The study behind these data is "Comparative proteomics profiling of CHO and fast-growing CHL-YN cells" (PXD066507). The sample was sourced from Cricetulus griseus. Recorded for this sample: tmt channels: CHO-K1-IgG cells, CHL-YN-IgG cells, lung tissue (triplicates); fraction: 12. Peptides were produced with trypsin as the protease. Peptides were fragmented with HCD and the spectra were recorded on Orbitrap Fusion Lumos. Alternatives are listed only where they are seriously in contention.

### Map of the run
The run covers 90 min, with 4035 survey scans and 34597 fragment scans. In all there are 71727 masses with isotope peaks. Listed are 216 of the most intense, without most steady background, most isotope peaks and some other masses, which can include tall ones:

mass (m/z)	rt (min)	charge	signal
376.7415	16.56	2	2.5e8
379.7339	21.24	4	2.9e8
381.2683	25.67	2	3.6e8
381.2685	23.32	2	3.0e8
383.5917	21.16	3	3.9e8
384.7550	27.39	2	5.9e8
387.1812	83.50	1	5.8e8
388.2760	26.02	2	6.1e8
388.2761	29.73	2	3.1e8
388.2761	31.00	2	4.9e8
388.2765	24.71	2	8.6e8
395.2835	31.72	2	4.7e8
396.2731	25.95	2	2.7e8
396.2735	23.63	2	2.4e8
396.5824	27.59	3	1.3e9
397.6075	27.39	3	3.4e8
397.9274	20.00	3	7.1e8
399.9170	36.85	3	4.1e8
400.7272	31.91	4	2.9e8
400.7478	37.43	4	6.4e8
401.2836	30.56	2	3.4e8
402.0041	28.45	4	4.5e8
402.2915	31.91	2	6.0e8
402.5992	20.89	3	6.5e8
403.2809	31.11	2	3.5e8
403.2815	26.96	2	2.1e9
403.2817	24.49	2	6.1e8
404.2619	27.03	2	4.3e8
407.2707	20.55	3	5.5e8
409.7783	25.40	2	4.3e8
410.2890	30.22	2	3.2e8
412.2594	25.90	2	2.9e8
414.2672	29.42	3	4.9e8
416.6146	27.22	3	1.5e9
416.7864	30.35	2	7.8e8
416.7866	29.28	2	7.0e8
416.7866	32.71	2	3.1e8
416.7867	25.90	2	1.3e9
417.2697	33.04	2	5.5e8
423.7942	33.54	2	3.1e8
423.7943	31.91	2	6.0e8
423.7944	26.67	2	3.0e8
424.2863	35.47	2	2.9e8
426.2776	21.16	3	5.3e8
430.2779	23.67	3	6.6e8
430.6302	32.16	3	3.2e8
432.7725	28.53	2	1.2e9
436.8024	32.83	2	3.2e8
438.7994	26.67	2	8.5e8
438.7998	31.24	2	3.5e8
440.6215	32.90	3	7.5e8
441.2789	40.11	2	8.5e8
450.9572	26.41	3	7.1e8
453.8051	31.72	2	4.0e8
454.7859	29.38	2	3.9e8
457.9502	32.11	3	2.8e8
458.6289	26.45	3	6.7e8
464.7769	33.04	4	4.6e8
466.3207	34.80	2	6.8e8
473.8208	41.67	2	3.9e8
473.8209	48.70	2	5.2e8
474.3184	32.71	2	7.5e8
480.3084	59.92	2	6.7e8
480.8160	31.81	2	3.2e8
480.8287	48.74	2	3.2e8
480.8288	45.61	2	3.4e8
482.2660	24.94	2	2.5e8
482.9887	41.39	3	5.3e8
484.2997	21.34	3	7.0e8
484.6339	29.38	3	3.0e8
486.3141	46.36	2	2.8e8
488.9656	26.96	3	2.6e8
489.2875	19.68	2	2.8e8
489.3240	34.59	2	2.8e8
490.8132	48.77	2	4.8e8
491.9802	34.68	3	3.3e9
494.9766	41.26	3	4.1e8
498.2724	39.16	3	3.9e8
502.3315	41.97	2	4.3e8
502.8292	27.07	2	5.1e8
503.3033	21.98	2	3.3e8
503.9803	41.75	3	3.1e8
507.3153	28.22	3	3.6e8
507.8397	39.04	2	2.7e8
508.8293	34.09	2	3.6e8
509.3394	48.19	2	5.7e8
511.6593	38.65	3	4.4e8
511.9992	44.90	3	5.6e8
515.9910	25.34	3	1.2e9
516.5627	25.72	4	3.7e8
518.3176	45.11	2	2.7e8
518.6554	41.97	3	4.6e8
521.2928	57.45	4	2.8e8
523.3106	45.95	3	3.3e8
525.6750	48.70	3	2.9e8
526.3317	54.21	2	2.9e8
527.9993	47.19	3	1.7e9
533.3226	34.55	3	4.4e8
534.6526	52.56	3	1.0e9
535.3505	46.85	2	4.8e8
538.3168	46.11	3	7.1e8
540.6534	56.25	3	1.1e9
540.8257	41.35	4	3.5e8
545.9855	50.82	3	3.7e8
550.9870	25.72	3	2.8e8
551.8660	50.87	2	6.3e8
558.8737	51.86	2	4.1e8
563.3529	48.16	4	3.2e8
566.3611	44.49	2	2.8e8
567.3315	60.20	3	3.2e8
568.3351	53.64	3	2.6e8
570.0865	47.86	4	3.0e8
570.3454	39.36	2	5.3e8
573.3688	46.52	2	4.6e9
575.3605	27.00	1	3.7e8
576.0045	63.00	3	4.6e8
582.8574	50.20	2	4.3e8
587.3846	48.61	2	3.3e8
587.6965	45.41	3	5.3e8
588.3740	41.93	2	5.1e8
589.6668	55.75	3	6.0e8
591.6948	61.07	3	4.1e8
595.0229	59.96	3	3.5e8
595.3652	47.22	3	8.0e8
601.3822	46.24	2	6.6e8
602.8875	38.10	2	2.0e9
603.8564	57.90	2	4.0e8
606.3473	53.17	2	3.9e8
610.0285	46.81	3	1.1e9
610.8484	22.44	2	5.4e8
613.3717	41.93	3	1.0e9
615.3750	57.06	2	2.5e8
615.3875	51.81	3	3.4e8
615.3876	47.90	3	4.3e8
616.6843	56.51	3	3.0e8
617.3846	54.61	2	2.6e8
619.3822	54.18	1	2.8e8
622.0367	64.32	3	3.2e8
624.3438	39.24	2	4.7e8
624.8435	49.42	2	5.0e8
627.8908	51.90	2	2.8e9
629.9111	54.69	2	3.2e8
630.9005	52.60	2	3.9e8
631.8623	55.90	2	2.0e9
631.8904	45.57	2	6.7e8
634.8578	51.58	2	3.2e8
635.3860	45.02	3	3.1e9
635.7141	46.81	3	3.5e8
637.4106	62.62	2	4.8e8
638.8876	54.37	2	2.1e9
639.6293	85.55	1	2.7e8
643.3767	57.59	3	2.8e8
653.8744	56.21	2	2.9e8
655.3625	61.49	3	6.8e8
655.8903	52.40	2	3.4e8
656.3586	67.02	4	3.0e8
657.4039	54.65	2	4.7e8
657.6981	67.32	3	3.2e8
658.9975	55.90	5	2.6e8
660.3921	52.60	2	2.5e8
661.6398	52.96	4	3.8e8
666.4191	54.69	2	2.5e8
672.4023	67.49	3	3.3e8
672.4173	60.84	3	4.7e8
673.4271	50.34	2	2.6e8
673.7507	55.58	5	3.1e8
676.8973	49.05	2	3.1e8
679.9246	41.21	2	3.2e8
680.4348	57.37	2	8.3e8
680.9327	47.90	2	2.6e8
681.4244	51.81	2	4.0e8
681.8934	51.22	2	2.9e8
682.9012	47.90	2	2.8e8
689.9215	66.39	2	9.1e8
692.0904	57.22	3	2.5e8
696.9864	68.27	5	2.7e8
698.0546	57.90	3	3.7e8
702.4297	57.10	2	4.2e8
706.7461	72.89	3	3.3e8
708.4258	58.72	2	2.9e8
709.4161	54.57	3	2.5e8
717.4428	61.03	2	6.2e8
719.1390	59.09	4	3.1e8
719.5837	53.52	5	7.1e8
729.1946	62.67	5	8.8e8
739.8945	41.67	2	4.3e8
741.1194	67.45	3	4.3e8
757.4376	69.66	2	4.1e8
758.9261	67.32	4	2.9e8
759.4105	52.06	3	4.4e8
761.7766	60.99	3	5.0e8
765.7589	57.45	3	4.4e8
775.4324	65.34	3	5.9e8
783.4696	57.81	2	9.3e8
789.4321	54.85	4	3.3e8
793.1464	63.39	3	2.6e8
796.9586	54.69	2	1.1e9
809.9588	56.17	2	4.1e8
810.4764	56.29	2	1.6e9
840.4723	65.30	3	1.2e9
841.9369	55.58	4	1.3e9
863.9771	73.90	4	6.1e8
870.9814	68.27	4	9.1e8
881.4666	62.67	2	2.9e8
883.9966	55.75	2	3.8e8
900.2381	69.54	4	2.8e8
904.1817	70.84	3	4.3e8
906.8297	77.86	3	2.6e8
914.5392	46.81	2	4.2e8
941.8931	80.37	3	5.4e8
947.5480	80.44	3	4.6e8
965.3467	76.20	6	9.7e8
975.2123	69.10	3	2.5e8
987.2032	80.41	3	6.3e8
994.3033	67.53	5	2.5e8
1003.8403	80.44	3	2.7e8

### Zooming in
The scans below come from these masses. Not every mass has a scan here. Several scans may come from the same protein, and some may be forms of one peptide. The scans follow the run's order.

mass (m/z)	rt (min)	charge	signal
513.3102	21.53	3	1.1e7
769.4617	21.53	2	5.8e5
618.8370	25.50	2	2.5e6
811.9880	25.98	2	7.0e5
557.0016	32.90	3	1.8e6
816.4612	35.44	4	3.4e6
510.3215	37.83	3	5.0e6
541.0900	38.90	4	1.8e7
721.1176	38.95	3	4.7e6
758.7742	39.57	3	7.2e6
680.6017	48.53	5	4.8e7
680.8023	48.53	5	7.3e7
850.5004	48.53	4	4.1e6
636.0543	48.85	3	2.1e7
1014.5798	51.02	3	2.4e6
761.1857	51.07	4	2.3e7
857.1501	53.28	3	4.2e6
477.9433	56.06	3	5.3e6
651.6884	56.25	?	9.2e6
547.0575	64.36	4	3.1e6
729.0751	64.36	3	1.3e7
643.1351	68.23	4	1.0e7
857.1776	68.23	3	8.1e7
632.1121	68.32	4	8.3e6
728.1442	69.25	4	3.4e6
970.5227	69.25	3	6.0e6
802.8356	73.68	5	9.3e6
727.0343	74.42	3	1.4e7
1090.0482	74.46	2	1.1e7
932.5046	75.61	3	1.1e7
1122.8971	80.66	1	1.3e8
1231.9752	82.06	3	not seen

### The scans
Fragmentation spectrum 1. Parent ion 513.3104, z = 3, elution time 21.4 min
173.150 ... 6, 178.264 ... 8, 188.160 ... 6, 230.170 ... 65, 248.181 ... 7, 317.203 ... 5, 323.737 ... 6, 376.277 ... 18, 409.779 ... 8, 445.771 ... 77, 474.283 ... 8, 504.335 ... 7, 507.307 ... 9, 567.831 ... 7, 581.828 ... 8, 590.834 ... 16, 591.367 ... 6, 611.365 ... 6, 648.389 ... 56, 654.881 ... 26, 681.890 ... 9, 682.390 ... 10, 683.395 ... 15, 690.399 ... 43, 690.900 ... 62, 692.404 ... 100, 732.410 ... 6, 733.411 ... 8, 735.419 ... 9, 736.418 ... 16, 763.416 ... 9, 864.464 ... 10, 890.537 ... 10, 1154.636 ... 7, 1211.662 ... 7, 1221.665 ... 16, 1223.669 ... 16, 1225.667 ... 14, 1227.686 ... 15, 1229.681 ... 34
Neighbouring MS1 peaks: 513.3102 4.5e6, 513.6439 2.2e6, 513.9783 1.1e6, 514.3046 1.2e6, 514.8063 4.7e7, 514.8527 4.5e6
Marked peaks: 376.277: y1 | 504.335: y2 | 591.367: y3 | 648.389: y4 | 763.416: y5 | 864.464: y6 | 611.365: y7(2+) | 317.203: b1 | 890.537: b4 | 445.771: b4(2+) | 474.283: b5(2+) | 581.828: b7(2+) | 507.307: precursor-H2O(3+) | 230.170: whole tag
Rank 1: (tmt)-SK(tmt)TDGSQK(tmt)
Conf.: high, 99%
Competing matches: none
Protein: Matrin-3 (Matr3, A0A8C2MN99)

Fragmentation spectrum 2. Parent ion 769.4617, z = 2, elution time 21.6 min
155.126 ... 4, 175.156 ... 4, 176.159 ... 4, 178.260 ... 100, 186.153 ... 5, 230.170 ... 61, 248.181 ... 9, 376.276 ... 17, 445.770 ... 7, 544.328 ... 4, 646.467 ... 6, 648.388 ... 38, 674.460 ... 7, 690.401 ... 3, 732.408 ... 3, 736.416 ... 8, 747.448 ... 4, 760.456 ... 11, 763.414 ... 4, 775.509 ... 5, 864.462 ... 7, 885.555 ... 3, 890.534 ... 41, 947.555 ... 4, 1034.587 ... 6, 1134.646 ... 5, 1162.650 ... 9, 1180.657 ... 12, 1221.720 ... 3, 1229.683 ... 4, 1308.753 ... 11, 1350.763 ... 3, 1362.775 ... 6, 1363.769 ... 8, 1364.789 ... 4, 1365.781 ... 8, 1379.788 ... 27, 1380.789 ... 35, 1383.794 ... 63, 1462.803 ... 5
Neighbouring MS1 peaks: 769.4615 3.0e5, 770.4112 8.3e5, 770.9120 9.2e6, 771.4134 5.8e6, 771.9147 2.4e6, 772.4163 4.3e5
The same neutral mass as scan 1, at another charge and at about the same time. Shared peaks include that scan's b4, b4(2+), y1, y4, y5 and y6.
Marked peaks: 376.276: y1 | 648.388: y4 | 763.414: y5 | 864.462: y6 | 1221.720: y7 | 674.460: b2 | 775.509: b3 | 890.534: b4 | 445.770: b4(2+) | 947.555: b5 | 1034.587: b6 | 1162.650: b7 | 646.467: a2 | 1134.646: a7 | 760.456: precursor-H2O(2+) | 230.170: whole tag
Rank 1: (tmt)-SK(tmt)TDGSQK(tmt)
Conf.: high, 99%
Competing matches: none
Protein: Matrin-3 (Matr3, A0A8C2MN99)

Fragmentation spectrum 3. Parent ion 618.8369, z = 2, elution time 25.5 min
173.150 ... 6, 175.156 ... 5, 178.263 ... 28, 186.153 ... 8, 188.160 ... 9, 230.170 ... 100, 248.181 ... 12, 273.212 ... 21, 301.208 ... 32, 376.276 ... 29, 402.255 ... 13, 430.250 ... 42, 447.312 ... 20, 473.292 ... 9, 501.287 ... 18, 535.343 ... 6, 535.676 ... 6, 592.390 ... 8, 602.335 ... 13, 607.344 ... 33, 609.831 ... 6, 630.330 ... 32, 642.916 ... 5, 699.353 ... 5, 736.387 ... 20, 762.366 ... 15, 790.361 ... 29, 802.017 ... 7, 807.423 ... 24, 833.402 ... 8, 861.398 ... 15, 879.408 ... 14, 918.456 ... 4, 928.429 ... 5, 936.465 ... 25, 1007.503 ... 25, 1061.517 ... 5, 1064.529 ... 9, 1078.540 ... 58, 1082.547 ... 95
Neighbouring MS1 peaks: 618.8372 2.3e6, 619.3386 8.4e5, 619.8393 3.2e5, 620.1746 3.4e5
Marked peaks: 376.276: y1 | 447.312: y2 | 607.344: y3 | 736.387: y4 | 807.423: y5 | 936.465: y6 | 301.208: b1 | 430.250: b2 | 501.287: b3 | 630.330: b4 | 790.361: b5 | 861.398: b6 | 918.456: y6-H2O | 273.212: a1 | 402.255: a2 | 473.292: a3 | 602.335: a4 | 762.366: a5 | 833.402: a6 | 609.831: precursor-H2O(2+) | 230.170: whole tag
Rank 1: (tmt)-AEAEC(cam)AK(tmt)
Conf.: high, 99%
Competing matches: none
Protein: Rac GTPase-activating protein 1 (Racgap1, G3HX62)

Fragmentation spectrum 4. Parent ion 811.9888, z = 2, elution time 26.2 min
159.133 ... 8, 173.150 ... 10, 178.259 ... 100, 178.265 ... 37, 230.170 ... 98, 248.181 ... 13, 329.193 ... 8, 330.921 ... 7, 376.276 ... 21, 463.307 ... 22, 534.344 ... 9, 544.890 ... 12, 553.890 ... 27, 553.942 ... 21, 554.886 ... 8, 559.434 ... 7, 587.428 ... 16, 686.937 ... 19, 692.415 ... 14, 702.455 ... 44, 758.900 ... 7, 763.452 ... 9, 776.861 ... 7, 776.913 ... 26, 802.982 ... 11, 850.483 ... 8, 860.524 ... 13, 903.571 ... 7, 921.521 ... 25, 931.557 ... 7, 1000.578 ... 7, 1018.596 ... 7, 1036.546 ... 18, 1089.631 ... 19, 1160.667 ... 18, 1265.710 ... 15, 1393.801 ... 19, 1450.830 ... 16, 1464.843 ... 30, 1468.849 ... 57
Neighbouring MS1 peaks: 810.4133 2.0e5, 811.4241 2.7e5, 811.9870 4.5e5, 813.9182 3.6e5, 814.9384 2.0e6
Marked peaks: 376.276: y1 | 463.307: y2 | 534.344: y3 | 692.415: y5 | 763.452: y6 | 850.483: y7 | 921.521: y8 | 1036.546: y9 | 587.428: b1 | 702.455: b2 | 860.524: b4 | 931.557: b5 | 1018.596: b6 | 1089.631: b7 | 1160.667: b8 | 1000.578: b6-H2O | 559.434: a1 | 903.571: a5 | 802.982: precursor-H2O(2+) | 230.170: whole tag
Rank 1: (tmt)-K(tmt)DASASAASK(tmt)
Conf.: high, 99%
Competing matches: none
Protein: Matrin-3 (Matr3, A0A8C2MN99)

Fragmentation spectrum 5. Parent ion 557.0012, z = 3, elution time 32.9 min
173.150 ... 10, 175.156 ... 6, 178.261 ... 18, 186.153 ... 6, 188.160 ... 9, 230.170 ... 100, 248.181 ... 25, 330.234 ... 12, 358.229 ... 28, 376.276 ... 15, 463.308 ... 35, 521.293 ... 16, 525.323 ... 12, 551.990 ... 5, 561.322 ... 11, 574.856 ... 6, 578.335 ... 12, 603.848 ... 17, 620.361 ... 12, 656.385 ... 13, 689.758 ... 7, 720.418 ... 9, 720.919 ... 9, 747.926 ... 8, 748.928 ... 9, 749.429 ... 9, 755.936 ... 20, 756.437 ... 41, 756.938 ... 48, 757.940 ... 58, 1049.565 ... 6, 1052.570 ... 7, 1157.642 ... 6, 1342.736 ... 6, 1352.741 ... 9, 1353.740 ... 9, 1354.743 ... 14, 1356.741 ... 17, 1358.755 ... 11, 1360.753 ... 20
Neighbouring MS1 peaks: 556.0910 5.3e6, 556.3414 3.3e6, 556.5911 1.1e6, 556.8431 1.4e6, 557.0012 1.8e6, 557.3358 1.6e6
Marked peaks: 376.276: y1 | 463.308: y2 | 578.335: y3 | 525.323: y5(2+) | 574.856: y6(2+) | 656.385: y7(2+) | 358.229: b1 | 521.293: b2 | 620.361: b3 | 603.848: b6(2+) | 330.234: a1 | 230.170: whole tag
Rank 1: (tmt)-QYVNK(tmt)DSK(tmt)
Conf.: high, 99%
Competing matches: none
Protein: Bifunctional glutamate/proline--tRNA ligase (EPRS1, Q7SIA2)

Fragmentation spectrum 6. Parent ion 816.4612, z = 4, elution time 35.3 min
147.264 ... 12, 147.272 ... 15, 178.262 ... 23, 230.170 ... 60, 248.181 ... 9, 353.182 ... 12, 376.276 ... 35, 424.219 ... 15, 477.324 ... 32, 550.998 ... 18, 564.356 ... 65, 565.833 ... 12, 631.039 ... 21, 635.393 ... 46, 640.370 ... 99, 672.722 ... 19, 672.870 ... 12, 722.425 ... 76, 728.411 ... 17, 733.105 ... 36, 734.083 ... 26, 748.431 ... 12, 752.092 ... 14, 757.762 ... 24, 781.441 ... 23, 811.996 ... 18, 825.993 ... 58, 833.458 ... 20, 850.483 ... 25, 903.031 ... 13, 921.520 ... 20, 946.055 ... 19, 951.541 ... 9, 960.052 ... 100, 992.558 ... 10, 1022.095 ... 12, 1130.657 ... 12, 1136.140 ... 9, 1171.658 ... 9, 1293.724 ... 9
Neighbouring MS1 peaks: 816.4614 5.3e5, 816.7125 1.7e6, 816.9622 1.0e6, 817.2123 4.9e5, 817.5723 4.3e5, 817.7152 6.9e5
Marked peaks: 376.276: y1 | 477.324: y2 | 564.356: y3 | 635.393: y4 | 722.425: y5 | 850.483: y6 | 921.520: y7 | 992.558: y8 | 672.870: y12(2+) | 1130.657: b6 | 565.833: b6(2+) | 1293.724: b7 | 825.993: b8(2+) | 550.998: b8(3+) | 903.031: b10(2+) | 960.052: b11(2+) | 640.370: b11(3+) | 672.722: b12(3+) | 734.083: b14(3+) | 1136.140: b15(2+) | 757.762: b15(3+) | 1171.658: b16(2+) | 781.441: b16(3+) | 833.458: y6-NH3 | 951.541: b11-NH3(2+) | 353.182: internal PPSA | 424.219: internal PPSAA | 230.170: whole tag
Rank 1: (tmt)-QK(tmt)TGQEYK(tmt)PGNPPSAAAQSASTK(tmt)
Conf.: high, 99%
Competing matches: none
Protein: Bifunctional glutamate/proline--tRNA ligase (EPRS1, Q7SIA2)

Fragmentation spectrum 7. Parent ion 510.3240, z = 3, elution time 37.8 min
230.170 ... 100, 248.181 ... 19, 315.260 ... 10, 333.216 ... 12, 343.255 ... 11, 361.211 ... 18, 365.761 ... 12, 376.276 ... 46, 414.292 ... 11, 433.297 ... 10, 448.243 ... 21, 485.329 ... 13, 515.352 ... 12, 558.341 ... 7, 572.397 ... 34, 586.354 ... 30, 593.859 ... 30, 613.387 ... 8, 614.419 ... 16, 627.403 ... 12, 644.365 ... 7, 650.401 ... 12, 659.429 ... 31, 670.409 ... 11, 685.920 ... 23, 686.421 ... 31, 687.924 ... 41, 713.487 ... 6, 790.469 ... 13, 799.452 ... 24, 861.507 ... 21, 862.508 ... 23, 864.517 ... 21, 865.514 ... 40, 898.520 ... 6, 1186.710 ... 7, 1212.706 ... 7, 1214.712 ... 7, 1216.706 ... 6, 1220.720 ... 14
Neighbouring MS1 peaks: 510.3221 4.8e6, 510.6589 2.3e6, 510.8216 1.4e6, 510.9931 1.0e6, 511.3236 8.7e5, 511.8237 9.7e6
Marked peaks: 376.276: y1 | 365.761: y4(2+) | 558.341: y8(2+) | 1186.710: y9 | 593.859: y9(2+) | 343.255: b1 | 414.292: b2 | 485.329: b3 | 613.387: b4 | 670.409: b5 | 799.452: b6 | 898.520: b7 | 515.352: y2-NH3 | 614.419: y3-NH3 | 713.487: y4-NH3 | 315.260: a1 | 230.170: whole tag
Rank 1: (tmt)-IAAQGEVVRK(tmt)
Conf.: high, 99%
Competing matches: none
Protein: Bifunctional glutamate/proline--tRNA ligase (EPRS1, Q7SIA2)

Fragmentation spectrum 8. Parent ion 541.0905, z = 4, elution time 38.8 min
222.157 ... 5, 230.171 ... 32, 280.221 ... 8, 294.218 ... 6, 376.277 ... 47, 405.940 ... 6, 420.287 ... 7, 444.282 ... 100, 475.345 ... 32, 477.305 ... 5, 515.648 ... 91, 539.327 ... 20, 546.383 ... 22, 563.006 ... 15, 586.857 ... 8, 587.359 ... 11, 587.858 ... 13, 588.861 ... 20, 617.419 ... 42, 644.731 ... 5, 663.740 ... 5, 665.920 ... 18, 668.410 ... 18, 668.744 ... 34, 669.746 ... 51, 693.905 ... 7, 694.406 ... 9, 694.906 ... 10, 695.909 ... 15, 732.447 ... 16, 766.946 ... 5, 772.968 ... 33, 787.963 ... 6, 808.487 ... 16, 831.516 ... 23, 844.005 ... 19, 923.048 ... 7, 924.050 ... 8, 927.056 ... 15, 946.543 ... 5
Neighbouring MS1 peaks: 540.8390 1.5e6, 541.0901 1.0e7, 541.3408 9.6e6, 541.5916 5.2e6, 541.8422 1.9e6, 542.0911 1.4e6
Marked peaks: 376.277: y1 | 475.345: y2 | 546.383: y3 | 617.419: y4 | 732.447: y5 | 831.516: y6 | 946.543: y7 | 787.963: y11(2+) | 294.218: b1(2+) | 405.940: b5(3+) | 665.920: b6(2+) | 444.282: b6(3+) | 477.305: b7(3+) | 772.968: b8(2+) | 515.648: b8(3+) | 808.487: b9(2+) | 539.327: b9(3+) | 844.005: b10(2+) | 563.006: b10(3+) | 230.171: whole tag
Rank 1: (tmt)-K(tmt)AAK(tmt)EDVDAAVK(tmt)
Conf.: high, 99%
Competing matches: none
Protein: Bifunctional glutamate/proline--tRNA ligase (EPRS1, Q7SIA2)

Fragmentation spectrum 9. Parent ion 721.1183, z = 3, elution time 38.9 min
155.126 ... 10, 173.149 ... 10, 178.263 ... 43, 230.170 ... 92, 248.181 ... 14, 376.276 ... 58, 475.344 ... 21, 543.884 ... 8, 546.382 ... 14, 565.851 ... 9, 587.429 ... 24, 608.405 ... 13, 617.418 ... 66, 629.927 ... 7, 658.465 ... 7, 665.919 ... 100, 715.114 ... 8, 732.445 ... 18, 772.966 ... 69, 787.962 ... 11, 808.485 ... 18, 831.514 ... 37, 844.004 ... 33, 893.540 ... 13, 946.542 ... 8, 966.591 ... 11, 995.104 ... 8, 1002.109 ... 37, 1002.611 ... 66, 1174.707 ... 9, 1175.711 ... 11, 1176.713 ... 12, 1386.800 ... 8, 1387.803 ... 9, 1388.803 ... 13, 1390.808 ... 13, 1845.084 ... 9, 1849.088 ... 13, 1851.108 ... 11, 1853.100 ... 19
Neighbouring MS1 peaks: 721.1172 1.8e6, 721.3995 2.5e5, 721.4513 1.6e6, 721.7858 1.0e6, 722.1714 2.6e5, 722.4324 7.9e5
The same neutral mass as scan 8, in a different charge state and at about the same time. The peaks in common include scan 8's y1, y2, y3, y4, y5, y6, y7 and y11(2+).
Marked peaks: 376.276: y1 | 475.344: y2 | 546.382: y3 | 617.418: y4 | 732.445: y5 | 831.514: y6 | 946.542: y7 | 787.962: y11(2+) | 587.429: b1 | 658.465: b2 | 543.884: b4(2+) | 608.405: b5(2+) | 665.919: b6(2+) | 772.966: b8(2+) | 808.485: b9(2+) | 844.004: b10(2+) | 893.540: b11(2+) | 715.114: precursor-H2O(3+) | 230.170: whole tag
Rank 1: (tmt)-K(tmt)AAK(tmt)EDVDAAVK(tmt)
Conf.: high, 99%
Competing matches: none
Protein: Bifunctional glutamate/proline--tRNA ligase (EPRS1, Q7SIA2)

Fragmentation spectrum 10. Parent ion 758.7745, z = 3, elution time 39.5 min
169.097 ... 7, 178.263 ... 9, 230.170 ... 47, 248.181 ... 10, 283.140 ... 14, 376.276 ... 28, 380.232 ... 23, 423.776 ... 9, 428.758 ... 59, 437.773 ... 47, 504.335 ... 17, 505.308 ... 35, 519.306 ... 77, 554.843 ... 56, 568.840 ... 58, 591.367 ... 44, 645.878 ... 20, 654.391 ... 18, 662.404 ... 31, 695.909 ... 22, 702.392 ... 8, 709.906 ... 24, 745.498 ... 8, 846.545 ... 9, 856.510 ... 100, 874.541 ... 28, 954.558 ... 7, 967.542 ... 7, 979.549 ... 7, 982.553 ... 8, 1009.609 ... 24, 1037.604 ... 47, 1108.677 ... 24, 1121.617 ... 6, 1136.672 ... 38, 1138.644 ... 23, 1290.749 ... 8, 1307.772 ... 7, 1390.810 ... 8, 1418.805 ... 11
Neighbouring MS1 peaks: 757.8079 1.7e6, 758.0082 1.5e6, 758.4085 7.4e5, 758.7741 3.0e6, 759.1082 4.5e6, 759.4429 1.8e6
Marked peaks: 376.276: y1 | 504.335: y2 | 591.367: y3 | 662.404: y4 | 380.232: y5(2+) | 856.510: y6 | 428.758: y6(2+) | 1138.644: y9 | 745.498: b3 | 874.541: b4 | 437.773: b4(2+) | 1037.604: b5 | 519.306: b5(2+) | 1136.672: b6 | 568.840: b6(2+) | 1290.749: b8 | 645.878: b8(2+) | 1418.805: b9 | 709.906: b9(2+) | 967.542: y7-NH3 | 1121.617: y9-NH3 | 846.545: a4 | 1009.609: a5 | 1108.677: a6 | 1390.810: a9 | 169.097: internal PA | 283.140: internal PGQ | 230.170: whole tag
Rank 1: (tmt)-TGK(tmt)EYVPGQPPASQK(tmt)
Conf.: high, 99%
Competing matches: none
Protein: Bifunctional glutamate/proline--tRNA ligase (EPRS1, Q7SIA2)

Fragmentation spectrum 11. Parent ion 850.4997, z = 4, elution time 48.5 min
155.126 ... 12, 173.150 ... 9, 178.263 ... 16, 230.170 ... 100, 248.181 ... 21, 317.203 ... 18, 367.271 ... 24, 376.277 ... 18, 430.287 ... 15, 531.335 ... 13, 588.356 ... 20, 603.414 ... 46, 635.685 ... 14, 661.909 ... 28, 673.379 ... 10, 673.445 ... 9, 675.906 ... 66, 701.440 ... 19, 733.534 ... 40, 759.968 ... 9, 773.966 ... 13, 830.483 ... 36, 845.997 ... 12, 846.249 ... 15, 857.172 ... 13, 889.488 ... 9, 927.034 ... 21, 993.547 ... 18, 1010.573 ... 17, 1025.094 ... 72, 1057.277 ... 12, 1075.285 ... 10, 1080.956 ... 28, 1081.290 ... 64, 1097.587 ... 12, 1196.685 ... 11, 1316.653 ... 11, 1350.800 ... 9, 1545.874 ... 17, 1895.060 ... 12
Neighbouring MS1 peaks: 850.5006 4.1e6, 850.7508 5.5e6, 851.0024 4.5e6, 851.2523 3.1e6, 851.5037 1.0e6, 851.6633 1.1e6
Marked peaks: 376.277: y1 | 733.534: y2 | 367.271: y2(2+) | 603.414: y4(2+) | 927.034: y11(2+) | 1025.094: y13(2+) | 857.172: y15(3+) | 317.203: b1 | 430.287: b2 | 531.335: b3 | 588.356: b4 | 701.440: b5 | 830.483: b6 | 993.547: b7 | 1350.800: b8 | 675.906: b8(2+) | 773.966: b10(2+) | 1097.587: b17(2+) | 889.488: b19(3+) | 673.445: a5 | 845.997: precursor-H2O(4+) | 846.249: precursor-NH3(4+) | 230.170: whole tag
Rank 1: (tmt)-SLTGIEYK(tmt)PVSATGSEDK(tmt)DK(tmt)K(tmt)
Conf.: high, 99%
Competing matches: none
Protein: Bifunctional glutamate/proline--tRNA ligase (EPRS1, Q7SIA2)

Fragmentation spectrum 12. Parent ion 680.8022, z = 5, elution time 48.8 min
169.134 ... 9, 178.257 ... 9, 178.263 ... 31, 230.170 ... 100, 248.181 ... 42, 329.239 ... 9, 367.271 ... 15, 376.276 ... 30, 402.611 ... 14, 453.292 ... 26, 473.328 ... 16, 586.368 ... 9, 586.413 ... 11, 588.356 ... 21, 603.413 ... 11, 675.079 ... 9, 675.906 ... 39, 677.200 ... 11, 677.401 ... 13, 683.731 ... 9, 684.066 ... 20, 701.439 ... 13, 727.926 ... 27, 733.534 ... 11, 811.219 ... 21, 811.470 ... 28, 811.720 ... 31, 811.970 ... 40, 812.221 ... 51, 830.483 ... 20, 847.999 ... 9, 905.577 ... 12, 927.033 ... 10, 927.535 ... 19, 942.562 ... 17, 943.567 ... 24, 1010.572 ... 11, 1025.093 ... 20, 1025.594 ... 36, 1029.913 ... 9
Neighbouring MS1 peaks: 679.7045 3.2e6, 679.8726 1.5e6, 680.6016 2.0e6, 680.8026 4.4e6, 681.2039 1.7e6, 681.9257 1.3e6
Marked peaks: 376.276: y1 | 733.534: y2 | 367.271: y2(2+) | 603.413: y4(2+) | 402.611: y4(3+) | 847.999: y9(2+) | 927.033: y11(2+) | 1025.093: y13(2+) | 683.731: y13(3+) | 588.356: b4 | 701.439: b5 | 830.483: b6 | 675.906: b8(2+) | 677.200: precursor-NH3(5+) | 230.170: whole tag | 677.401: precursor-NH3(5+) M+1 | 684.066: y13(3+) M+1 | 927.535: y11(2+) M+1 | 1025.594: y13(2+) M+1
Rank 1: (tmt)-SLTGIEYK(tmt)PVSATGSEDK(tmt)DK(tmt)K(tmt) at M+1
Conf.: fairly high, 90%
Competing matches: none
Protein: Bifunctional glutamate/proline--tRNA ligase (EPRS1, Q7SIA2)

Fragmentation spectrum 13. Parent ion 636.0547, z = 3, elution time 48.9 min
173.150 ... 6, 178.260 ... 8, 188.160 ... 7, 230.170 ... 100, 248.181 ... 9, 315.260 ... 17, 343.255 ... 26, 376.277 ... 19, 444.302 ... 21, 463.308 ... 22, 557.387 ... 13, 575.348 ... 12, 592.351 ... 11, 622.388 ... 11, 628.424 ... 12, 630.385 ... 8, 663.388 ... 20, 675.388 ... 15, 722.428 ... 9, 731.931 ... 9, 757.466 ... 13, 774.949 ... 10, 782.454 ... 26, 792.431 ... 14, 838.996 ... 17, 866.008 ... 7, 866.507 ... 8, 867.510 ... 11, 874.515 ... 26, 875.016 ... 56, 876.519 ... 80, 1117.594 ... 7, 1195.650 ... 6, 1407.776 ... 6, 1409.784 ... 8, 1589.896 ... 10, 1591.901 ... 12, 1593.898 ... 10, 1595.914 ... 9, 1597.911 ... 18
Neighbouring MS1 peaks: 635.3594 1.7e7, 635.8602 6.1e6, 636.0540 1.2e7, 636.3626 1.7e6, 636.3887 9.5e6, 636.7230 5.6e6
Marked peaks: 376.277: y1 | 463.308: y2 | 592.351: y3 | 663.388: y4 | 792.431: y5 | 575.348: y6(2+) | 675.388: y8(2+) | 731.931: y9(2+) | 782.454: y10(2+) | 343.255: b1 | 444.302: b2 | 557.387: b3 | 628.424: b4 | 757.466: b5 | 622.388: b7(2+) | 722.428: b9(2+) | 315.260: a1 | 630.385: precursor-NH3(3+) | 230.170: whole tag
Rank 1: (tmt)-LTIAEK(tmt)EAESK(tmt)
Conf.: high, 99%
Competing matches: none
Protein: Bifunctional glutamate/proline--tRNA ligase (EPRS1, Q7SIA2)

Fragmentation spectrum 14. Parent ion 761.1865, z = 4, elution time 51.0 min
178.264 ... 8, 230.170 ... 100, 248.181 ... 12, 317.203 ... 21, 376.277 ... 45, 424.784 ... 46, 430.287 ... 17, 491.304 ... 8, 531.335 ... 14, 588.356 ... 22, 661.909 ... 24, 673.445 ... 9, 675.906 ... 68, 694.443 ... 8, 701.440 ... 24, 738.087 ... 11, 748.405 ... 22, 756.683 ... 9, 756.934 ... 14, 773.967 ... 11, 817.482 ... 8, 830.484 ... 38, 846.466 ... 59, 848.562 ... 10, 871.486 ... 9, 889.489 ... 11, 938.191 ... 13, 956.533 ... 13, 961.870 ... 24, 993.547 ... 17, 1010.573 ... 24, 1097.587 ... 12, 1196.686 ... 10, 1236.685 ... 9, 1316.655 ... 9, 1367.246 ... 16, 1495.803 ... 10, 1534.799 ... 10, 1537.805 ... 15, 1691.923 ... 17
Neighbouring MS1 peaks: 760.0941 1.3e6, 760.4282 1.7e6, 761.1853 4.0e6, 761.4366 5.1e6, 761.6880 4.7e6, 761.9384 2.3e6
Compared with scan 11, the neutral mass is about 357.25 Da lighter. The peaks in common include scan 11's b5, b6, b7, b8(2+), b10(2+), b17(2+), b19(3+) and y1. Moved by the same mass, divided by the ion's charge: scan 11's y4(2+) to 424.784 (y3(2+) here), y11(2+) to 748.405 (y10(2+) here), y13(2+) to 846.466 (y12(2+) here), y15(3+) to 738.087 (y14(3+) here).
Marked peaks: 376.277: y1 | 491.304: y2 | 848.562: y3 | 424.784: y3(2+) | 1236.685: y7 | 1495.803: y10 | 748.405: y10(2+) | 1691.923: y12 | 846.466: y12(2+) | 738.087: y14(3+) | 871.486: y18(3+) | 317.203: b1 | 430.287: b2 | 531.335: b3 | 588.356: b4 | 701.440: b5 | 830.484: b6 | 993.547: b7 | 675.906: b8(2+) | 773.967: b10(2+) | 817.482: b11(2+) | 1097.587: b17(2+) | 889.489: b19(3+) | 673.445: a5 | 756.683: precursor-H2O(4+) | 756.934: precursor-NH3(4+) | 230.170: whole tag
Rank 1: (tmt)-SLTGIEYK(tmt)PVSATGSEDK(tmt)DK(tmt)
Conf.: high, 99%
Competing matches: none
Protein: Bifunctional glutamate/proline--tRNA ligase (EPRS1, Q7SIA2)

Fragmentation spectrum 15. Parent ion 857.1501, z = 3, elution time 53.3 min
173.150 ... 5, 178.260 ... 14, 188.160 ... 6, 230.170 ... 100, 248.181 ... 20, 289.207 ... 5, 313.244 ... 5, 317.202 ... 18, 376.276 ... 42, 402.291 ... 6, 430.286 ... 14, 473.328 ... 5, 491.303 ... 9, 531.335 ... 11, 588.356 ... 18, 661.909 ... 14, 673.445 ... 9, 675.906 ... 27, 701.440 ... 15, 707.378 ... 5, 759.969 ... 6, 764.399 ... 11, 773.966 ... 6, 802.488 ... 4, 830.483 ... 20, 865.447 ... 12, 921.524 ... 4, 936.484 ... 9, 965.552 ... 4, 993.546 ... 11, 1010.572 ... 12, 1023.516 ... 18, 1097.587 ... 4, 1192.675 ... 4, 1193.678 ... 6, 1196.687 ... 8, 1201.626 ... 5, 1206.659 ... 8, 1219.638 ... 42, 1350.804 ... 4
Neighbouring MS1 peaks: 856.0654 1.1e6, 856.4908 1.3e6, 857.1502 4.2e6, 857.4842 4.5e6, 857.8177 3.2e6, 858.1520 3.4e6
Compared with scan 14, this peptide measures about 472.29 Da lighter. Recurring here: that scan's b5, b6, b7, b8(2+), b10(2+), b17(2+), y1 and y2. Moved by the same mass: scan 14's y7 to 764.399 (y5 here), y10 to 1023.516 (y8 here), y12 to 1219.638 (y10 here).
Marked peaks: 376.276: y1 | 491.303: y2 | 707.378: y4 | 764.399: y5 | 865.447: y6 | 936.484: y7 | 1023.516: y8 | 1219.638: y10 | 317.202: b1 | 430.286: b2 | 531.335: b3 | 588.356: b4 | 701.440: b5 | 830.483: b6 | 993.546: b7 | 1350.804: b8 | 675.906: b8(2+) | 773.966: b10(2+) | 1097.587: b17(2+) | 1201.626: y10-H2O | 289.207: a1 | 402.291: a2 | 673.445: a5 | 802.488: a6 | 965.552: a7 | 230.170: whole tag
Rank 1: (tmt)-SLTGIEYK(tmt)PVSATGSEDK(tmt)
Conf.: high, 99%
Competing matches: none
Protein: Bifunctional glutamate/proline--tRNA ligase (EPRS1, Q7SIA2)

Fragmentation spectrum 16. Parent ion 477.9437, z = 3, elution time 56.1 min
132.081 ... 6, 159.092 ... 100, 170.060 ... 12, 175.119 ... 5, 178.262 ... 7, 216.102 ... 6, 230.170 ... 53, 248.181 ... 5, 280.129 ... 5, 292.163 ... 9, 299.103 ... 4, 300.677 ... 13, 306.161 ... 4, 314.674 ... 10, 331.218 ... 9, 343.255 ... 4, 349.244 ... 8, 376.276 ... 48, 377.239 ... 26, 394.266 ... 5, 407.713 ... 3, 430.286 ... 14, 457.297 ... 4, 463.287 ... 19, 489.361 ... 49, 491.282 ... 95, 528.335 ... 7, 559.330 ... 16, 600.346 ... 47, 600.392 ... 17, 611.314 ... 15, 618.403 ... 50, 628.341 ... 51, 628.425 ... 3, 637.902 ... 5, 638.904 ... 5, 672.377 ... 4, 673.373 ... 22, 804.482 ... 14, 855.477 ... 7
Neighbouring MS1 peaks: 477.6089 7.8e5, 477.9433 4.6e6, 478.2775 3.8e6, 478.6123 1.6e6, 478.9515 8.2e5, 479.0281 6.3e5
Marked peaks: 376.276: y1 | 489.361: y2 | 618.403: y3 | 804.482: y4 | 377.239: b1 | 491.282: b2 | 628.341: b3 | 314.674: b3(2+) | 407.713: b4(2+) | 600.392: y3-H2O | 611.314: b3-NH3 | 306.161: b3-NH3(2+) | 349.244: a1 | 463.287: a2 | 600.346: a3 | 159.092: W immonium | 230.170: whole tag
Rank 1: (tmt)-FNHWELK(tmt)
Conf.: high, 99%
Competing matches: none
Protein: Bifunctional glutamate/proline--tRNA ligase (EPRS1, Q7SIA2)

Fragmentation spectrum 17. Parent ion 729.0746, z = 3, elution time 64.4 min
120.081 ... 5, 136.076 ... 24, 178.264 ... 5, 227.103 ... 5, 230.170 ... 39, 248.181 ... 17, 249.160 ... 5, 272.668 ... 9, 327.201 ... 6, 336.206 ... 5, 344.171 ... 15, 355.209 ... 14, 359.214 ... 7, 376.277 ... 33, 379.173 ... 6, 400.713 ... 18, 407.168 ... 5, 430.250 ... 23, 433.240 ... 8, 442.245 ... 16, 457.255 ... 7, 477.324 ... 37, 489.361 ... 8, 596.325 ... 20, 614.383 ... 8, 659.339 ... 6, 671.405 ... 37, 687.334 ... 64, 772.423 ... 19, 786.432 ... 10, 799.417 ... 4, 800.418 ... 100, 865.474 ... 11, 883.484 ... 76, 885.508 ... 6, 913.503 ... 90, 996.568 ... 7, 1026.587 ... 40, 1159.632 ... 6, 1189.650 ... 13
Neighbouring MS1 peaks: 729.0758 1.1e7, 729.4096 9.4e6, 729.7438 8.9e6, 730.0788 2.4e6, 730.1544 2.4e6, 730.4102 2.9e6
Marked peaks: 376.277: y1 | 477.324: y2 | 614.383: y3 | 671.405: y4 | 336.206: y4(2+) | 786.432: y5 | 883.484: y6 | 442.245: y6(2+) | 996.568: y7 | 1159.632: y8 | 359.214: b1 | 430.250: b2 | 687.334: b4 | 800.418: b5 | 913.503: b6 | 1026.587: b7 | 1189.650: b8 | 327.201: y4-H2O(2+) | 865.474: y6-H2O | 433.240: y6-H2O(2+) | 659.339: a4 | 772.423: a5 | 885.508: a6 | 407.168: internal PDGH | 136.076: Y immonium | 230.170: whole tag
Rank 1: (tmt)-EAPC(cam)ILIYIPDGHTK(tmt)
Conf.: high, 99%
Competing matches: none
Protein: Bifunctional glutamate/proline--tRNA ligase (EPRS1, Q7SIA2)

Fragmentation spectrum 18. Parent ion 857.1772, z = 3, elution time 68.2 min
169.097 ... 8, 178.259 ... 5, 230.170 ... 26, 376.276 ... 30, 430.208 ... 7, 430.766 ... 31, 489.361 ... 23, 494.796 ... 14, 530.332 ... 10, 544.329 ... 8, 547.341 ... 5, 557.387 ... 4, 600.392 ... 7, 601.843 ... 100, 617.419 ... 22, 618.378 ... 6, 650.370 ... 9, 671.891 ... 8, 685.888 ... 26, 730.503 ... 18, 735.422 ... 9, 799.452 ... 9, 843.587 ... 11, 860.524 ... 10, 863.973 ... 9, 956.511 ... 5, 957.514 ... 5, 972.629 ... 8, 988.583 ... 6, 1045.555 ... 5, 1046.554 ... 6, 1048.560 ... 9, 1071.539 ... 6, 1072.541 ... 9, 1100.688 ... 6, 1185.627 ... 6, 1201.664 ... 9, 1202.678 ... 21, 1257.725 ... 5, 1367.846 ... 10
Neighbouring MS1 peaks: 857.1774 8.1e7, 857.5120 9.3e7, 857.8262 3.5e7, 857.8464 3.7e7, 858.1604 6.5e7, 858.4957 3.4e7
Marked peaks: 376.276: y1 | 489.361: y2 | 617.419: y3 | 730.503: y4 | 843.587: y5 | 972.629: y6 | 1100.688: y7 | 1367.846: y10 | 860.524: b4 | 430.766: b4(2+) | 988.583: b5 | 494.796: b5(2+) | 544.329: b6(2+) | 1202.678: b7 | 601.843: b7(2+) | 650.370: b8(2+) | 685.888: b9(2+) | 735.422: b10(2+) | 799.452: b11(2+) | 863.973: b12(2+) | 169.097: internal PA | 230.170: whole tag
Rank 1: (tmt)-ASK(tmt)DQVDPAVQELLQLK(tmt)
Conf.: high, 99%
Competing matches: none
Protein: Bifunctional glutamate/proline--tRNA ligase (EPRS1, Q7SIA2)

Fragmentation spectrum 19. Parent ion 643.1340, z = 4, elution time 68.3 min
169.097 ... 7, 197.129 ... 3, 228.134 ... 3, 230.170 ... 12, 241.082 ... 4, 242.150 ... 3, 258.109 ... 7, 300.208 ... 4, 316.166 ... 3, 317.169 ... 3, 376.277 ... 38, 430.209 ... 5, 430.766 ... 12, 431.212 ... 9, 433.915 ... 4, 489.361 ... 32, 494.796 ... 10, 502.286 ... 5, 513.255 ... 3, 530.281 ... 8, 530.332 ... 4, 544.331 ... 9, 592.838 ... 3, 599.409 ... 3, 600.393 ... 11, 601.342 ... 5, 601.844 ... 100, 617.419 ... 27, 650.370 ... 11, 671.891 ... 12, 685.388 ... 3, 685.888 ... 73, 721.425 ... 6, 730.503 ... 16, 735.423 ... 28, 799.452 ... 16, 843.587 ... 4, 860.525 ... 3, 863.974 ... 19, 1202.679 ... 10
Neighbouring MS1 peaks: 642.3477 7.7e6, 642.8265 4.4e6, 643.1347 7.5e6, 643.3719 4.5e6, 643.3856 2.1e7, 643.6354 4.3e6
Same neutral mass as scan 18, in a different charge state and at about the same time. Shared peaks include scan 18's b10(2+), b11(2+), b12(2+), y1, y2, y3, y4 and y5.
Marked peaks: 376.277: y1 | 489.361: y2 | 617.419: y3 | 730.503: y4 | 843.587: y5 | 860.525: b4 | 430.766: b4(2+) | 494.796: b5(2+) | 544.331: b6(2+) | 1202.679: b7 | 601.844: b7(2+) | 650.370: b8(2+) | 685.888: b9(2+) | 735.423: b10(2+) | 799.452: b11(2+) | 863.974: b12(2+) | 599.409: y3-H2O | 592.838: b7-H2O(2+) | 169.097: internal PA | 228.134: internal QV | 242.150: internal LQ | 258.109: internal QE | 230.170: whole tag
Rank 1: (tmt)-ASK(tmt)DQVDPAVQELLQLK(tmt)
Conf.: high, 99%
Competing matches: none
Protein: Bifunctional glutamate/proline--tRNA ligase (EPRS1, Q7SIA2)

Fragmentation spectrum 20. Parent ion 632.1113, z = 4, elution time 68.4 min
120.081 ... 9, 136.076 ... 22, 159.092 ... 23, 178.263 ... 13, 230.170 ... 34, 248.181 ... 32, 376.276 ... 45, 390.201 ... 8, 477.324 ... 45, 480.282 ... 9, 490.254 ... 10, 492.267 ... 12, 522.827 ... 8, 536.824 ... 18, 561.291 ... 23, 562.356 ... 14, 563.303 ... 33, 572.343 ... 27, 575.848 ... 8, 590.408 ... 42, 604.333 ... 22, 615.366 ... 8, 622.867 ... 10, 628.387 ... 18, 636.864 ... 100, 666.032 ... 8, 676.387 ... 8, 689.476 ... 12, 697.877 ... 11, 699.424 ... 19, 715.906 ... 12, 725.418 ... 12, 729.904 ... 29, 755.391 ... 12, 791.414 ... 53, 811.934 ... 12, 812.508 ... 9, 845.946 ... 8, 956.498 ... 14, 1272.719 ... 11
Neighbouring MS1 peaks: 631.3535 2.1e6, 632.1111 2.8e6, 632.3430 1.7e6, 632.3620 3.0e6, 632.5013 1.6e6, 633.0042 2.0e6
Marked peaks: 376.276: y1 | 477.324: y2 | 590.408: y3 | 689.476: y4 | 480.282: b4(2+) | 536.824: b5(2+) | 572.343: b6(2+) | 1272.719: b7 | 636.864: b7(2+) | 729.904: b8(2+) | 845.946: b10-H2O(2+) | 136.076: Y immonium | 159.092: W immonium | 230.170: whole tag
Rank 1: (tmt)-K(tmt)EENLAEWYSQVITK(tmt)
Conf.: high, 99%
Competing matches: none
Protein: Bifunctional glutamate/proline--tRNA ligase (EPRS1, Q7SIA2)

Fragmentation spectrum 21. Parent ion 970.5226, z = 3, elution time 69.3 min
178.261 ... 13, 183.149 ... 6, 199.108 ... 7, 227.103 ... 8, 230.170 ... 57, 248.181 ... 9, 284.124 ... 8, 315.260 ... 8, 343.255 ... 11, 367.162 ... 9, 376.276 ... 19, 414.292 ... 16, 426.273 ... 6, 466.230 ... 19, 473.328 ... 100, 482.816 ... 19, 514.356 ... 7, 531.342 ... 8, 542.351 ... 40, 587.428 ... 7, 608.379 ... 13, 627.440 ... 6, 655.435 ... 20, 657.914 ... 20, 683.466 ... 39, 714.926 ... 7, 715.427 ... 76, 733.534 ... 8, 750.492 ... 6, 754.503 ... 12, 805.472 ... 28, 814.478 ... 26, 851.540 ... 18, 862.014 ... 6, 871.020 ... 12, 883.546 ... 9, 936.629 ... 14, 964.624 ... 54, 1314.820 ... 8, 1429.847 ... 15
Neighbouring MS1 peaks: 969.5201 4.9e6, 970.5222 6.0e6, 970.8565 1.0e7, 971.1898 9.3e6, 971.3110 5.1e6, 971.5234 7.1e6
Marked peaks: 376.276: y1 | 733.534: y2 | 343.255: b1 | 414.292: b2 | 542.351: b3 | 655.435: b4 | 315.260: a1 | 514.356: a3 | 627.440: a4 | 230.170: whole tag
Rank 1: (tmt)-IAQIPFC(cam)GEIDC(cam)EDWIK(tmt)K(tmt)
Conf.: fairly high, 90%
Competing matches: none
Protein: Bifunctional glutamate/proline--tRNA ligase (EPRS1, Q7SIA2)
Further peaks fit a co-eluting peptide: (tmt)-K(tmt)YTLPPGVDPTLVSSSLSPEGTLTVEAPLPK(tmt) (4+, m/z 971.06): 473.328: y2 | 683.466: y4 | 750.492: b2 | 754.503: y5 | 851.540: b3 | 883.546: y6 | 964.624: b4 | 1314.820: b8 | 1429.847: b9

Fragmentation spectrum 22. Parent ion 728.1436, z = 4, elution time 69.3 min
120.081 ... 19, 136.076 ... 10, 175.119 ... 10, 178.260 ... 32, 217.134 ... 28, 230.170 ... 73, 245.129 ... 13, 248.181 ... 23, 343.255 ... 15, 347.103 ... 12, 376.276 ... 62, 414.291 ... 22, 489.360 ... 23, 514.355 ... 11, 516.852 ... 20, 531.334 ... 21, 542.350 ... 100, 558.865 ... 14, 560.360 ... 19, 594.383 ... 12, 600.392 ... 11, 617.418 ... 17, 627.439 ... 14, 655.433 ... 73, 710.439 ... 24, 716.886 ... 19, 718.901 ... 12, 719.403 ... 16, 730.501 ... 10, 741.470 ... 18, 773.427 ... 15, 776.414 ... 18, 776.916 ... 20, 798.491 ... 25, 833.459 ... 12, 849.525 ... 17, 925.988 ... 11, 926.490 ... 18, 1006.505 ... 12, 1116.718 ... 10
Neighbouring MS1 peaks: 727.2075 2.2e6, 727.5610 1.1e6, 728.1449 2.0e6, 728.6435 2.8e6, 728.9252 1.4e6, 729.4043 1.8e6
The same neutral mass as scan 21, at another charge and at about the same time. Shared peaks include scan 21's b1, b2, b3, b4 and y1.
Marked peaks: 376.276: y1 | 516.852: y4(2+) | 718.901: y7(2+) | 776.414: y8(2+) | 925.988: y11(2+) | 343.255: b1 | 414.291: b2 | 542.350: b3 | 655.433: b4 | 514.355: a3 | 627.439: a4 | 347.103: internal C(cam)GE | 120.081: F immonium | 230.170: whole tag | 719.403: y7(2+) M+1 | 776.916: y8(2+) M+1 | 926.490: y11(2+) M+1
Rank 1: (tmt)-IAQIPFC(cam)GEIDC(cam)EDWIK(tmt)K(tmt)
Conf.: high, 98%
Competing matches: none
Protein: Bifunctional glutamate/proline--tRNA ligase (EPRS1, Q7SIA2)

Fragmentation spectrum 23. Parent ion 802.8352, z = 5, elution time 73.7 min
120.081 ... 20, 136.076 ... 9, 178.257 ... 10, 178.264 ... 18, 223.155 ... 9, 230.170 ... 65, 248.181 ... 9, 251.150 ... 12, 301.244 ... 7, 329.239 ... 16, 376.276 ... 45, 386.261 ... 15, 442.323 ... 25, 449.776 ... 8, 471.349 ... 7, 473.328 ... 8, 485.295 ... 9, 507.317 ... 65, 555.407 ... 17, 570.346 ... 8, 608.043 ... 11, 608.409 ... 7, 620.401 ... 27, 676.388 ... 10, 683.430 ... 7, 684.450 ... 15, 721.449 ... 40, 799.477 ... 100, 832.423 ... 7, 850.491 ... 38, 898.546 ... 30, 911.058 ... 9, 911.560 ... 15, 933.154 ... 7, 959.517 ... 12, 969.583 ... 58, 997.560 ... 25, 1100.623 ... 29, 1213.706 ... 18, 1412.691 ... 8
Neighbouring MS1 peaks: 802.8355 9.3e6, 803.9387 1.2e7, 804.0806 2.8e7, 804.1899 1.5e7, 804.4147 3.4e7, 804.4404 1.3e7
Marked peaks: 376.276: y1 | 507.317: y2 | 620.401: y3 | 721.449: y4 | 850.491: y5 | 997.560: y6 | 329.239: b1 | 442.323: b2 | 555.407: b3 | 684.450: b4 | 799.477: b5 | 898.546: b6 | 969.583: b7 | 1100.623: b8 | 1213.706: b9 | 911.058: b12(2+) | 301.244: a1 | 223.155: internal LH-CO | 251.150: internal LH | 471.349: internal IK(tmt) | 570.346: internal K(tmt)PD | 608.409: internal HIK(tmt) | 683.430: internal IK(tmt)PD | 120.081: F immonium | 136.076: Y immonium | 230.170: whole tag | 911.560: b12(2+) M+1
Rank 1: (tmt)-VILEDVAMLHIK(tmt)PDQFTYTSDHFETIMK(tmt) at M+1
Conf.: high, 98%
Competing matches: none
Protein: Bifunctional glutamate/proline--tRNA ligase (EPRS1, Q7SIA2)

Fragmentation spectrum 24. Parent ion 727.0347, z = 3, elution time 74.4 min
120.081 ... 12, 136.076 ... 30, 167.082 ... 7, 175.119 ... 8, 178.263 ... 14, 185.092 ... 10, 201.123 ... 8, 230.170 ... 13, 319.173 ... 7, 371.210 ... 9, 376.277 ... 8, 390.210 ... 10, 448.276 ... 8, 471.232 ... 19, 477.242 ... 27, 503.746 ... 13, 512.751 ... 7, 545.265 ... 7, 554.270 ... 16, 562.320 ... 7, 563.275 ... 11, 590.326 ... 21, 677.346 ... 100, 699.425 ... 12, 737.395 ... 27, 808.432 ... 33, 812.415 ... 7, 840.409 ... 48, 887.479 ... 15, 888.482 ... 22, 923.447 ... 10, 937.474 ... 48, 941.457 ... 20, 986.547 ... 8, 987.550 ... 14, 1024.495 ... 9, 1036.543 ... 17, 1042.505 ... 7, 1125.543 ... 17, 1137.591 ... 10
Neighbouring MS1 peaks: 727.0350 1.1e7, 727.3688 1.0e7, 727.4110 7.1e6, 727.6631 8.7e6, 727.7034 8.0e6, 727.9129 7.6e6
Marked peaks: 175.119: y1 | 319.173: y3 | 390.210: y4 | 477.242: y5 | 590.326: y6 | 737.395: y7 | 808.432: y8 | 937.474: y9 | 1036.543: y10 | 1137.591: y11 | 448.276: b2 | 562.320: b4 | 677.346: b5 | 840.409: b6 | 941.457: b7 | 1042.505: b8 | 923.447: b7-H2O | 1024.495: b8-H2O | 1125.543: b9-H2O | 812.415: a6 | 201.123: internal TV | 120.081: F immonium | 136.076: Y immonium | 230.170: whole tag
Rank 1: (tmt)-FAGGDYTTTVEAFISASGR
Conf.: high, 99%
Competing matches: none
Protein: Bifunctional glutamate/proline--tRNA ligase (EPRS1, Q7SIA2)

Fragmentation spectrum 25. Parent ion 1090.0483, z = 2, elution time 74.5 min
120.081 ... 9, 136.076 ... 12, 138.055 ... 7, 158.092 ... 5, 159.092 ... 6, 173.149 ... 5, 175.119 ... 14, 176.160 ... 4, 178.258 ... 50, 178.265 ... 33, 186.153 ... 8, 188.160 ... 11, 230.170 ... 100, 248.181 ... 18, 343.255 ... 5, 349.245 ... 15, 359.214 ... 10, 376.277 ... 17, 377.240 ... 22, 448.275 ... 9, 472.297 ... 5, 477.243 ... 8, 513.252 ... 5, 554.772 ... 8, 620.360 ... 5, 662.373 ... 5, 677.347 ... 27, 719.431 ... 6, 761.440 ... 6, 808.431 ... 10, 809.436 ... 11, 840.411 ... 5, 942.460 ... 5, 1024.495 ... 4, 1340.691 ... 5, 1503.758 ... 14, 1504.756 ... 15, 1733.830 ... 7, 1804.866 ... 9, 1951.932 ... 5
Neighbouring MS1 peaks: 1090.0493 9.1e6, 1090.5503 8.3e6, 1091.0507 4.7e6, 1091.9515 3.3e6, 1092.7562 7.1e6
The same neutral mass as scan 24, in a different charge state and at about the same time. The peaks in common include that scan's b2, b5, b6, y1, y5 and y8.
Marked peaks: 175.119: y1 | 477.243: y5 | 808.431: y8 | 377.240: b1 | 448.275: b2 | 677.347: b5 | 840.411: b6 | 158.092: y1-NH3 | 1024.495: b8-H2O | 349.245: a1 | 120.081: F immonium | 136.076: Y immonium | 230.170: whole tag
Rank 1: (tmt)-FAGGDYTTTVEAFISASGR
Conf.: fairly high, 90%
Competing matches: none
Protein: Bifunctional glutamate/proline--tRNA ligase (EPRS1, Q7SIA2)

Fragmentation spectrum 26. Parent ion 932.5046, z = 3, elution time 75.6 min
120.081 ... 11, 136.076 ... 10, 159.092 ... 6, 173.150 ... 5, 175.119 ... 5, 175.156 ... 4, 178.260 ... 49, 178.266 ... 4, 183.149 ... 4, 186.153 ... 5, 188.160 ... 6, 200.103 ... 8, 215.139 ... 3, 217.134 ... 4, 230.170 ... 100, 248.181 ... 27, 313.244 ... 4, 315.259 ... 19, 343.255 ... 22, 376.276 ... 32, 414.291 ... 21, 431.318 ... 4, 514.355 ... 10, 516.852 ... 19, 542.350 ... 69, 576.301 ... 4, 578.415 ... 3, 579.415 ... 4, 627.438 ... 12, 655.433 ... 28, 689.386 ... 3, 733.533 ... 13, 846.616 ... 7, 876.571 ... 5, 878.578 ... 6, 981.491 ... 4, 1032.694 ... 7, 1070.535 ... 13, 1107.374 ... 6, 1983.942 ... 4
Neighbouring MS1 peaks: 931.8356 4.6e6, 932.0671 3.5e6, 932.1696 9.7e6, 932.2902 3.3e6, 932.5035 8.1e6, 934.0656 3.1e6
Against scan 22, this peptide measures about 114.05 Da lighter. The peaks in common include scan 22's b1, b2, b3, b4, y1 and y4(2+).
Marked peaks: 376.276: y1 | 733.533: y2 | 846.616: y3 | 1032.694: y4 | 516.852: y4(2+) | 343.255: b1 | 414.291: b2 | 542.350: b3 | 655.433: b4 | 315.259: a1 | 514.355: a3 | 627.438: a4 | 200.103: internal AQ | 120.081: F immonium | 159.092: W immonium | 230.170: whole tag
Rank 1: (tmt)-IAQIPFCGEIDCEDWIK(tmt)K(tmt)
Conf.: fairly high, 90%
Competing matches: none
Protein: Bifunctional glutamate/proline--tRNA ligase (EPRS1, Q7SIA2)

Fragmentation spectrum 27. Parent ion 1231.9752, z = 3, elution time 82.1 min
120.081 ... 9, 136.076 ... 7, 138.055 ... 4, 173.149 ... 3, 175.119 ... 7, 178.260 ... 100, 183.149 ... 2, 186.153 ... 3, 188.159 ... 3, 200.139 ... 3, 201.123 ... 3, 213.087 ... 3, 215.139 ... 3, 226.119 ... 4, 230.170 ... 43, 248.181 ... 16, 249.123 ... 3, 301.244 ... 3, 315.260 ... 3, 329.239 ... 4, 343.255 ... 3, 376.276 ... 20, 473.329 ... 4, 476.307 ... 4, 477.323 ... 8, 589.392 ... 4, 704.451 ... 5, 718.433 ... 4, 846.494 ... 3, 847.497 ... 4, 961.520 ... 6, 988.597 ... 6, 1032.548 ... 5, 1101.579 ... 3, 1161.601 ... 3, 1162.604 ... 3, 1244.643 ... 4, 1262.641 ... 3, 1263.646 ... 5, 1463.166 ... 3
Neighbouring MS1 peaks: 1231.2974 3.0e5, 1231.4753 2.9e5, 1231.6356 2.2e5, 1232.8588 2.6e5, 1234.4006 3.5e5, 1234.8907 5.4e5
Marked peaks: 376.276: y1 | 477.323: y2 | 704.451: y4 | 988.597: y7 | 329.239: b1 | 476.307: b2 | 589.392: b3 | 718.433: b4 | 846.494: b6 | 961.520: b7 | 1032.548: b8 | 1161.601: b9 | 1262.641: b10 | 1244.643: b10-H2O | 301.244: a1 | 120.081: F immonium | 230.170: whole tag | 847.497: b6 M+1 | 1162.604: b9 M+1 | 1263.646: b10 M+1
Rank 1: (tmt)-VFIEGADAETFSEGEMVTFINWGNINITK(tmt) at M+3
Conf.: fairly high, 85%
Competing matches: none
Protein: Bifunctional glutamate/proline--tRNA ligase (EPRS1, Q7SIA2)

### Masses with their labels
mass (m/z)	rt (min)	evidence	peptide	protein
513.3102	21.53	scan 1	(tmt)-SK(tmt)TDGSQK(tmt)	Matr3
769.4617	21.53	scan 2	(tmt)-SK(tmt)TDGSQK(tmt)	Matr3
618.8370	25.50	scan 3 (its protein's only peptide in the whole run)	(tmt)-AEAEC(cam)AK(tmt)	Racgap1 (rests on one peptide)
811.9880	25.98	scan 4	(tmt)-K(tmt)DASASAASK(tmt)	Matr3
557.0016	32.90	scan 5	(tmt)-QYVNK(tmt)DSK(tmt)	EPRS1
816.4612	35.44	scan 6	(tmt)-QK(tmt)TGQEYK(tmt)PGNPPSAAAQSASTK(tmt)	EPRS1
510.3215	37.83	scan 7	(tmt)-IAAQGEVVRK(tmt)	EPRS1
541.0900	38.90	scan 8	(tmt)-K(tmt)AAK(tmt)EDVDAAVK(tmt)	EPRS1
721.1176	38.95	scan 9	(tmt)-K(tmt)AAK(tmt)EDVDAAVK(tmt)	EPRS1
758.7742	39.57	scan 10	(tmt)-TGK(tmt)EYVPGQPPASQK(tmt)	EPRS1
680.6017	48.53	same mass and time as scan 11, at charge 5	(tmt)-SLTGIEYK(tmt)PVSATGSEDK(tmt)DK(tmt)K(tmt)	EPRS1
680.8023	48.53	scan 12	(tmt)-SLTGIEYK(tmt)PVSATGSEDK(tmt)DK(tmt)K(tmt) at M+1	EPRS1
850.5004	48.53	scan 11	(tmt)-SLTGIEYK(tmt)PVSATGSEDK(tmt)DK(tmt)K(tmt)	EPRS1
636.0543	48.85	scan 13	(tmt)-LTIAEK(tmt)EAESK(tmt)	EPRS1
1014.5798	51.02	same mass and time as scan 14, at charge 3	(tmt)-SLTGIEYK(tmt)PVSATGSEDK(tmt)DK(tmt)	EPRS1
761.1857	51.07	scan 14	(tmt)-SLTGIEYK(tmt)PVSATGSEDK(tmt)DK(tmt)	EPRS1
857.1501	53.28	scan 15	(tmt)-SLTGIEYK(tmt)PVSATGSEDK(tmt)	EPRS1
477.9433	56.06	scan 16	(tmt)-FNHWELK(tmt)	EPRS1
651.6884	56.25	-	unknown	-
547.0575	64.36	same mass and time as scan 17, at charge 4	(tmt)-EAPC(cam)ILIYIPDGHTK(tmt)	EPRS1
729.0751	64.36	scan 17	(tmt)-EAPC(cam)ILIYIPDGHTK(tmt)	EPRS1
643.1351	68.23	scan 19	(tmt)-ASK(tmt)DQVDPAVQELLQLK(tmt)	EPRS1
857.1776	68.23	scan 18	(tmt)-ASK(tmt)DQVDPAVQELLQLK(tmt)	EPRS1
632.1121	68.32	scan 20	(tmt)-K(tmt)EENLAEWYSQVITK(tmt)	EPRS1
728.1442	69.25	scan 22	(tmt)-IAQIPFC(cam)GEIDC(cam)EDWIK(tmt)K(tmt)	EPRS1
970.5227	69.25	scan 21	(tmt)-IAQIPFC(cam)GEIDC(cam)EDWIK(tmt)K(tmt)	EPRS1
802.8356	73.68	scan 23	(tmt)-VILEDVAMLHIK(tmt)PDQFTYTSDHFETIMK(tmt) at M+1	EPRS1
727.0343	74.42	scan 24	(tmt)-FAGGDYTTTVEAFISASGR	EPRS1
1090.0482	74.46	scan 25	(tmt)-FAGGDYTTTVEAFISASGR	EPRS1
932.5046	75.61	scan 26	(tmt)-IAQIPFCGEIDCEDWIK(tmt)K(tmt)	EPRS1
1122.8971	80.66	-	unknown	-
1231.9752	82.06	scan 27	(tmt)-VFIEGADAETFSEGEMVTFINWGNINITK(tmt) at M+3	EPRS1

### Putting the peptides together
- Scans 1, 2 and 4: 2 peptides of Matrin-3 (Matr3, A0A8C2MN99). These scans cover residues 610-617 and 702-711 of its 847 residues.
- Scans 5, 6, 7, 8, 9, 10, 11, 12, 13, 14, 15, 16, 17, 18, 19, 20, 21, 22, 23, 24, 25, 26 and 27: 17 peptides of Bifunctional glutamate/proline--tRNA ligase (EPRS1, Q7SIA2). These scans cover residues 251-278, 550-578, 643-650, 694-708, 770-781, 792-814, 829-838, 867-881, 922-938, 943-963, 1019-1033, 1215-1233, 1354-1360, 1389-1399 and 1441-1458 of its 1511 residues.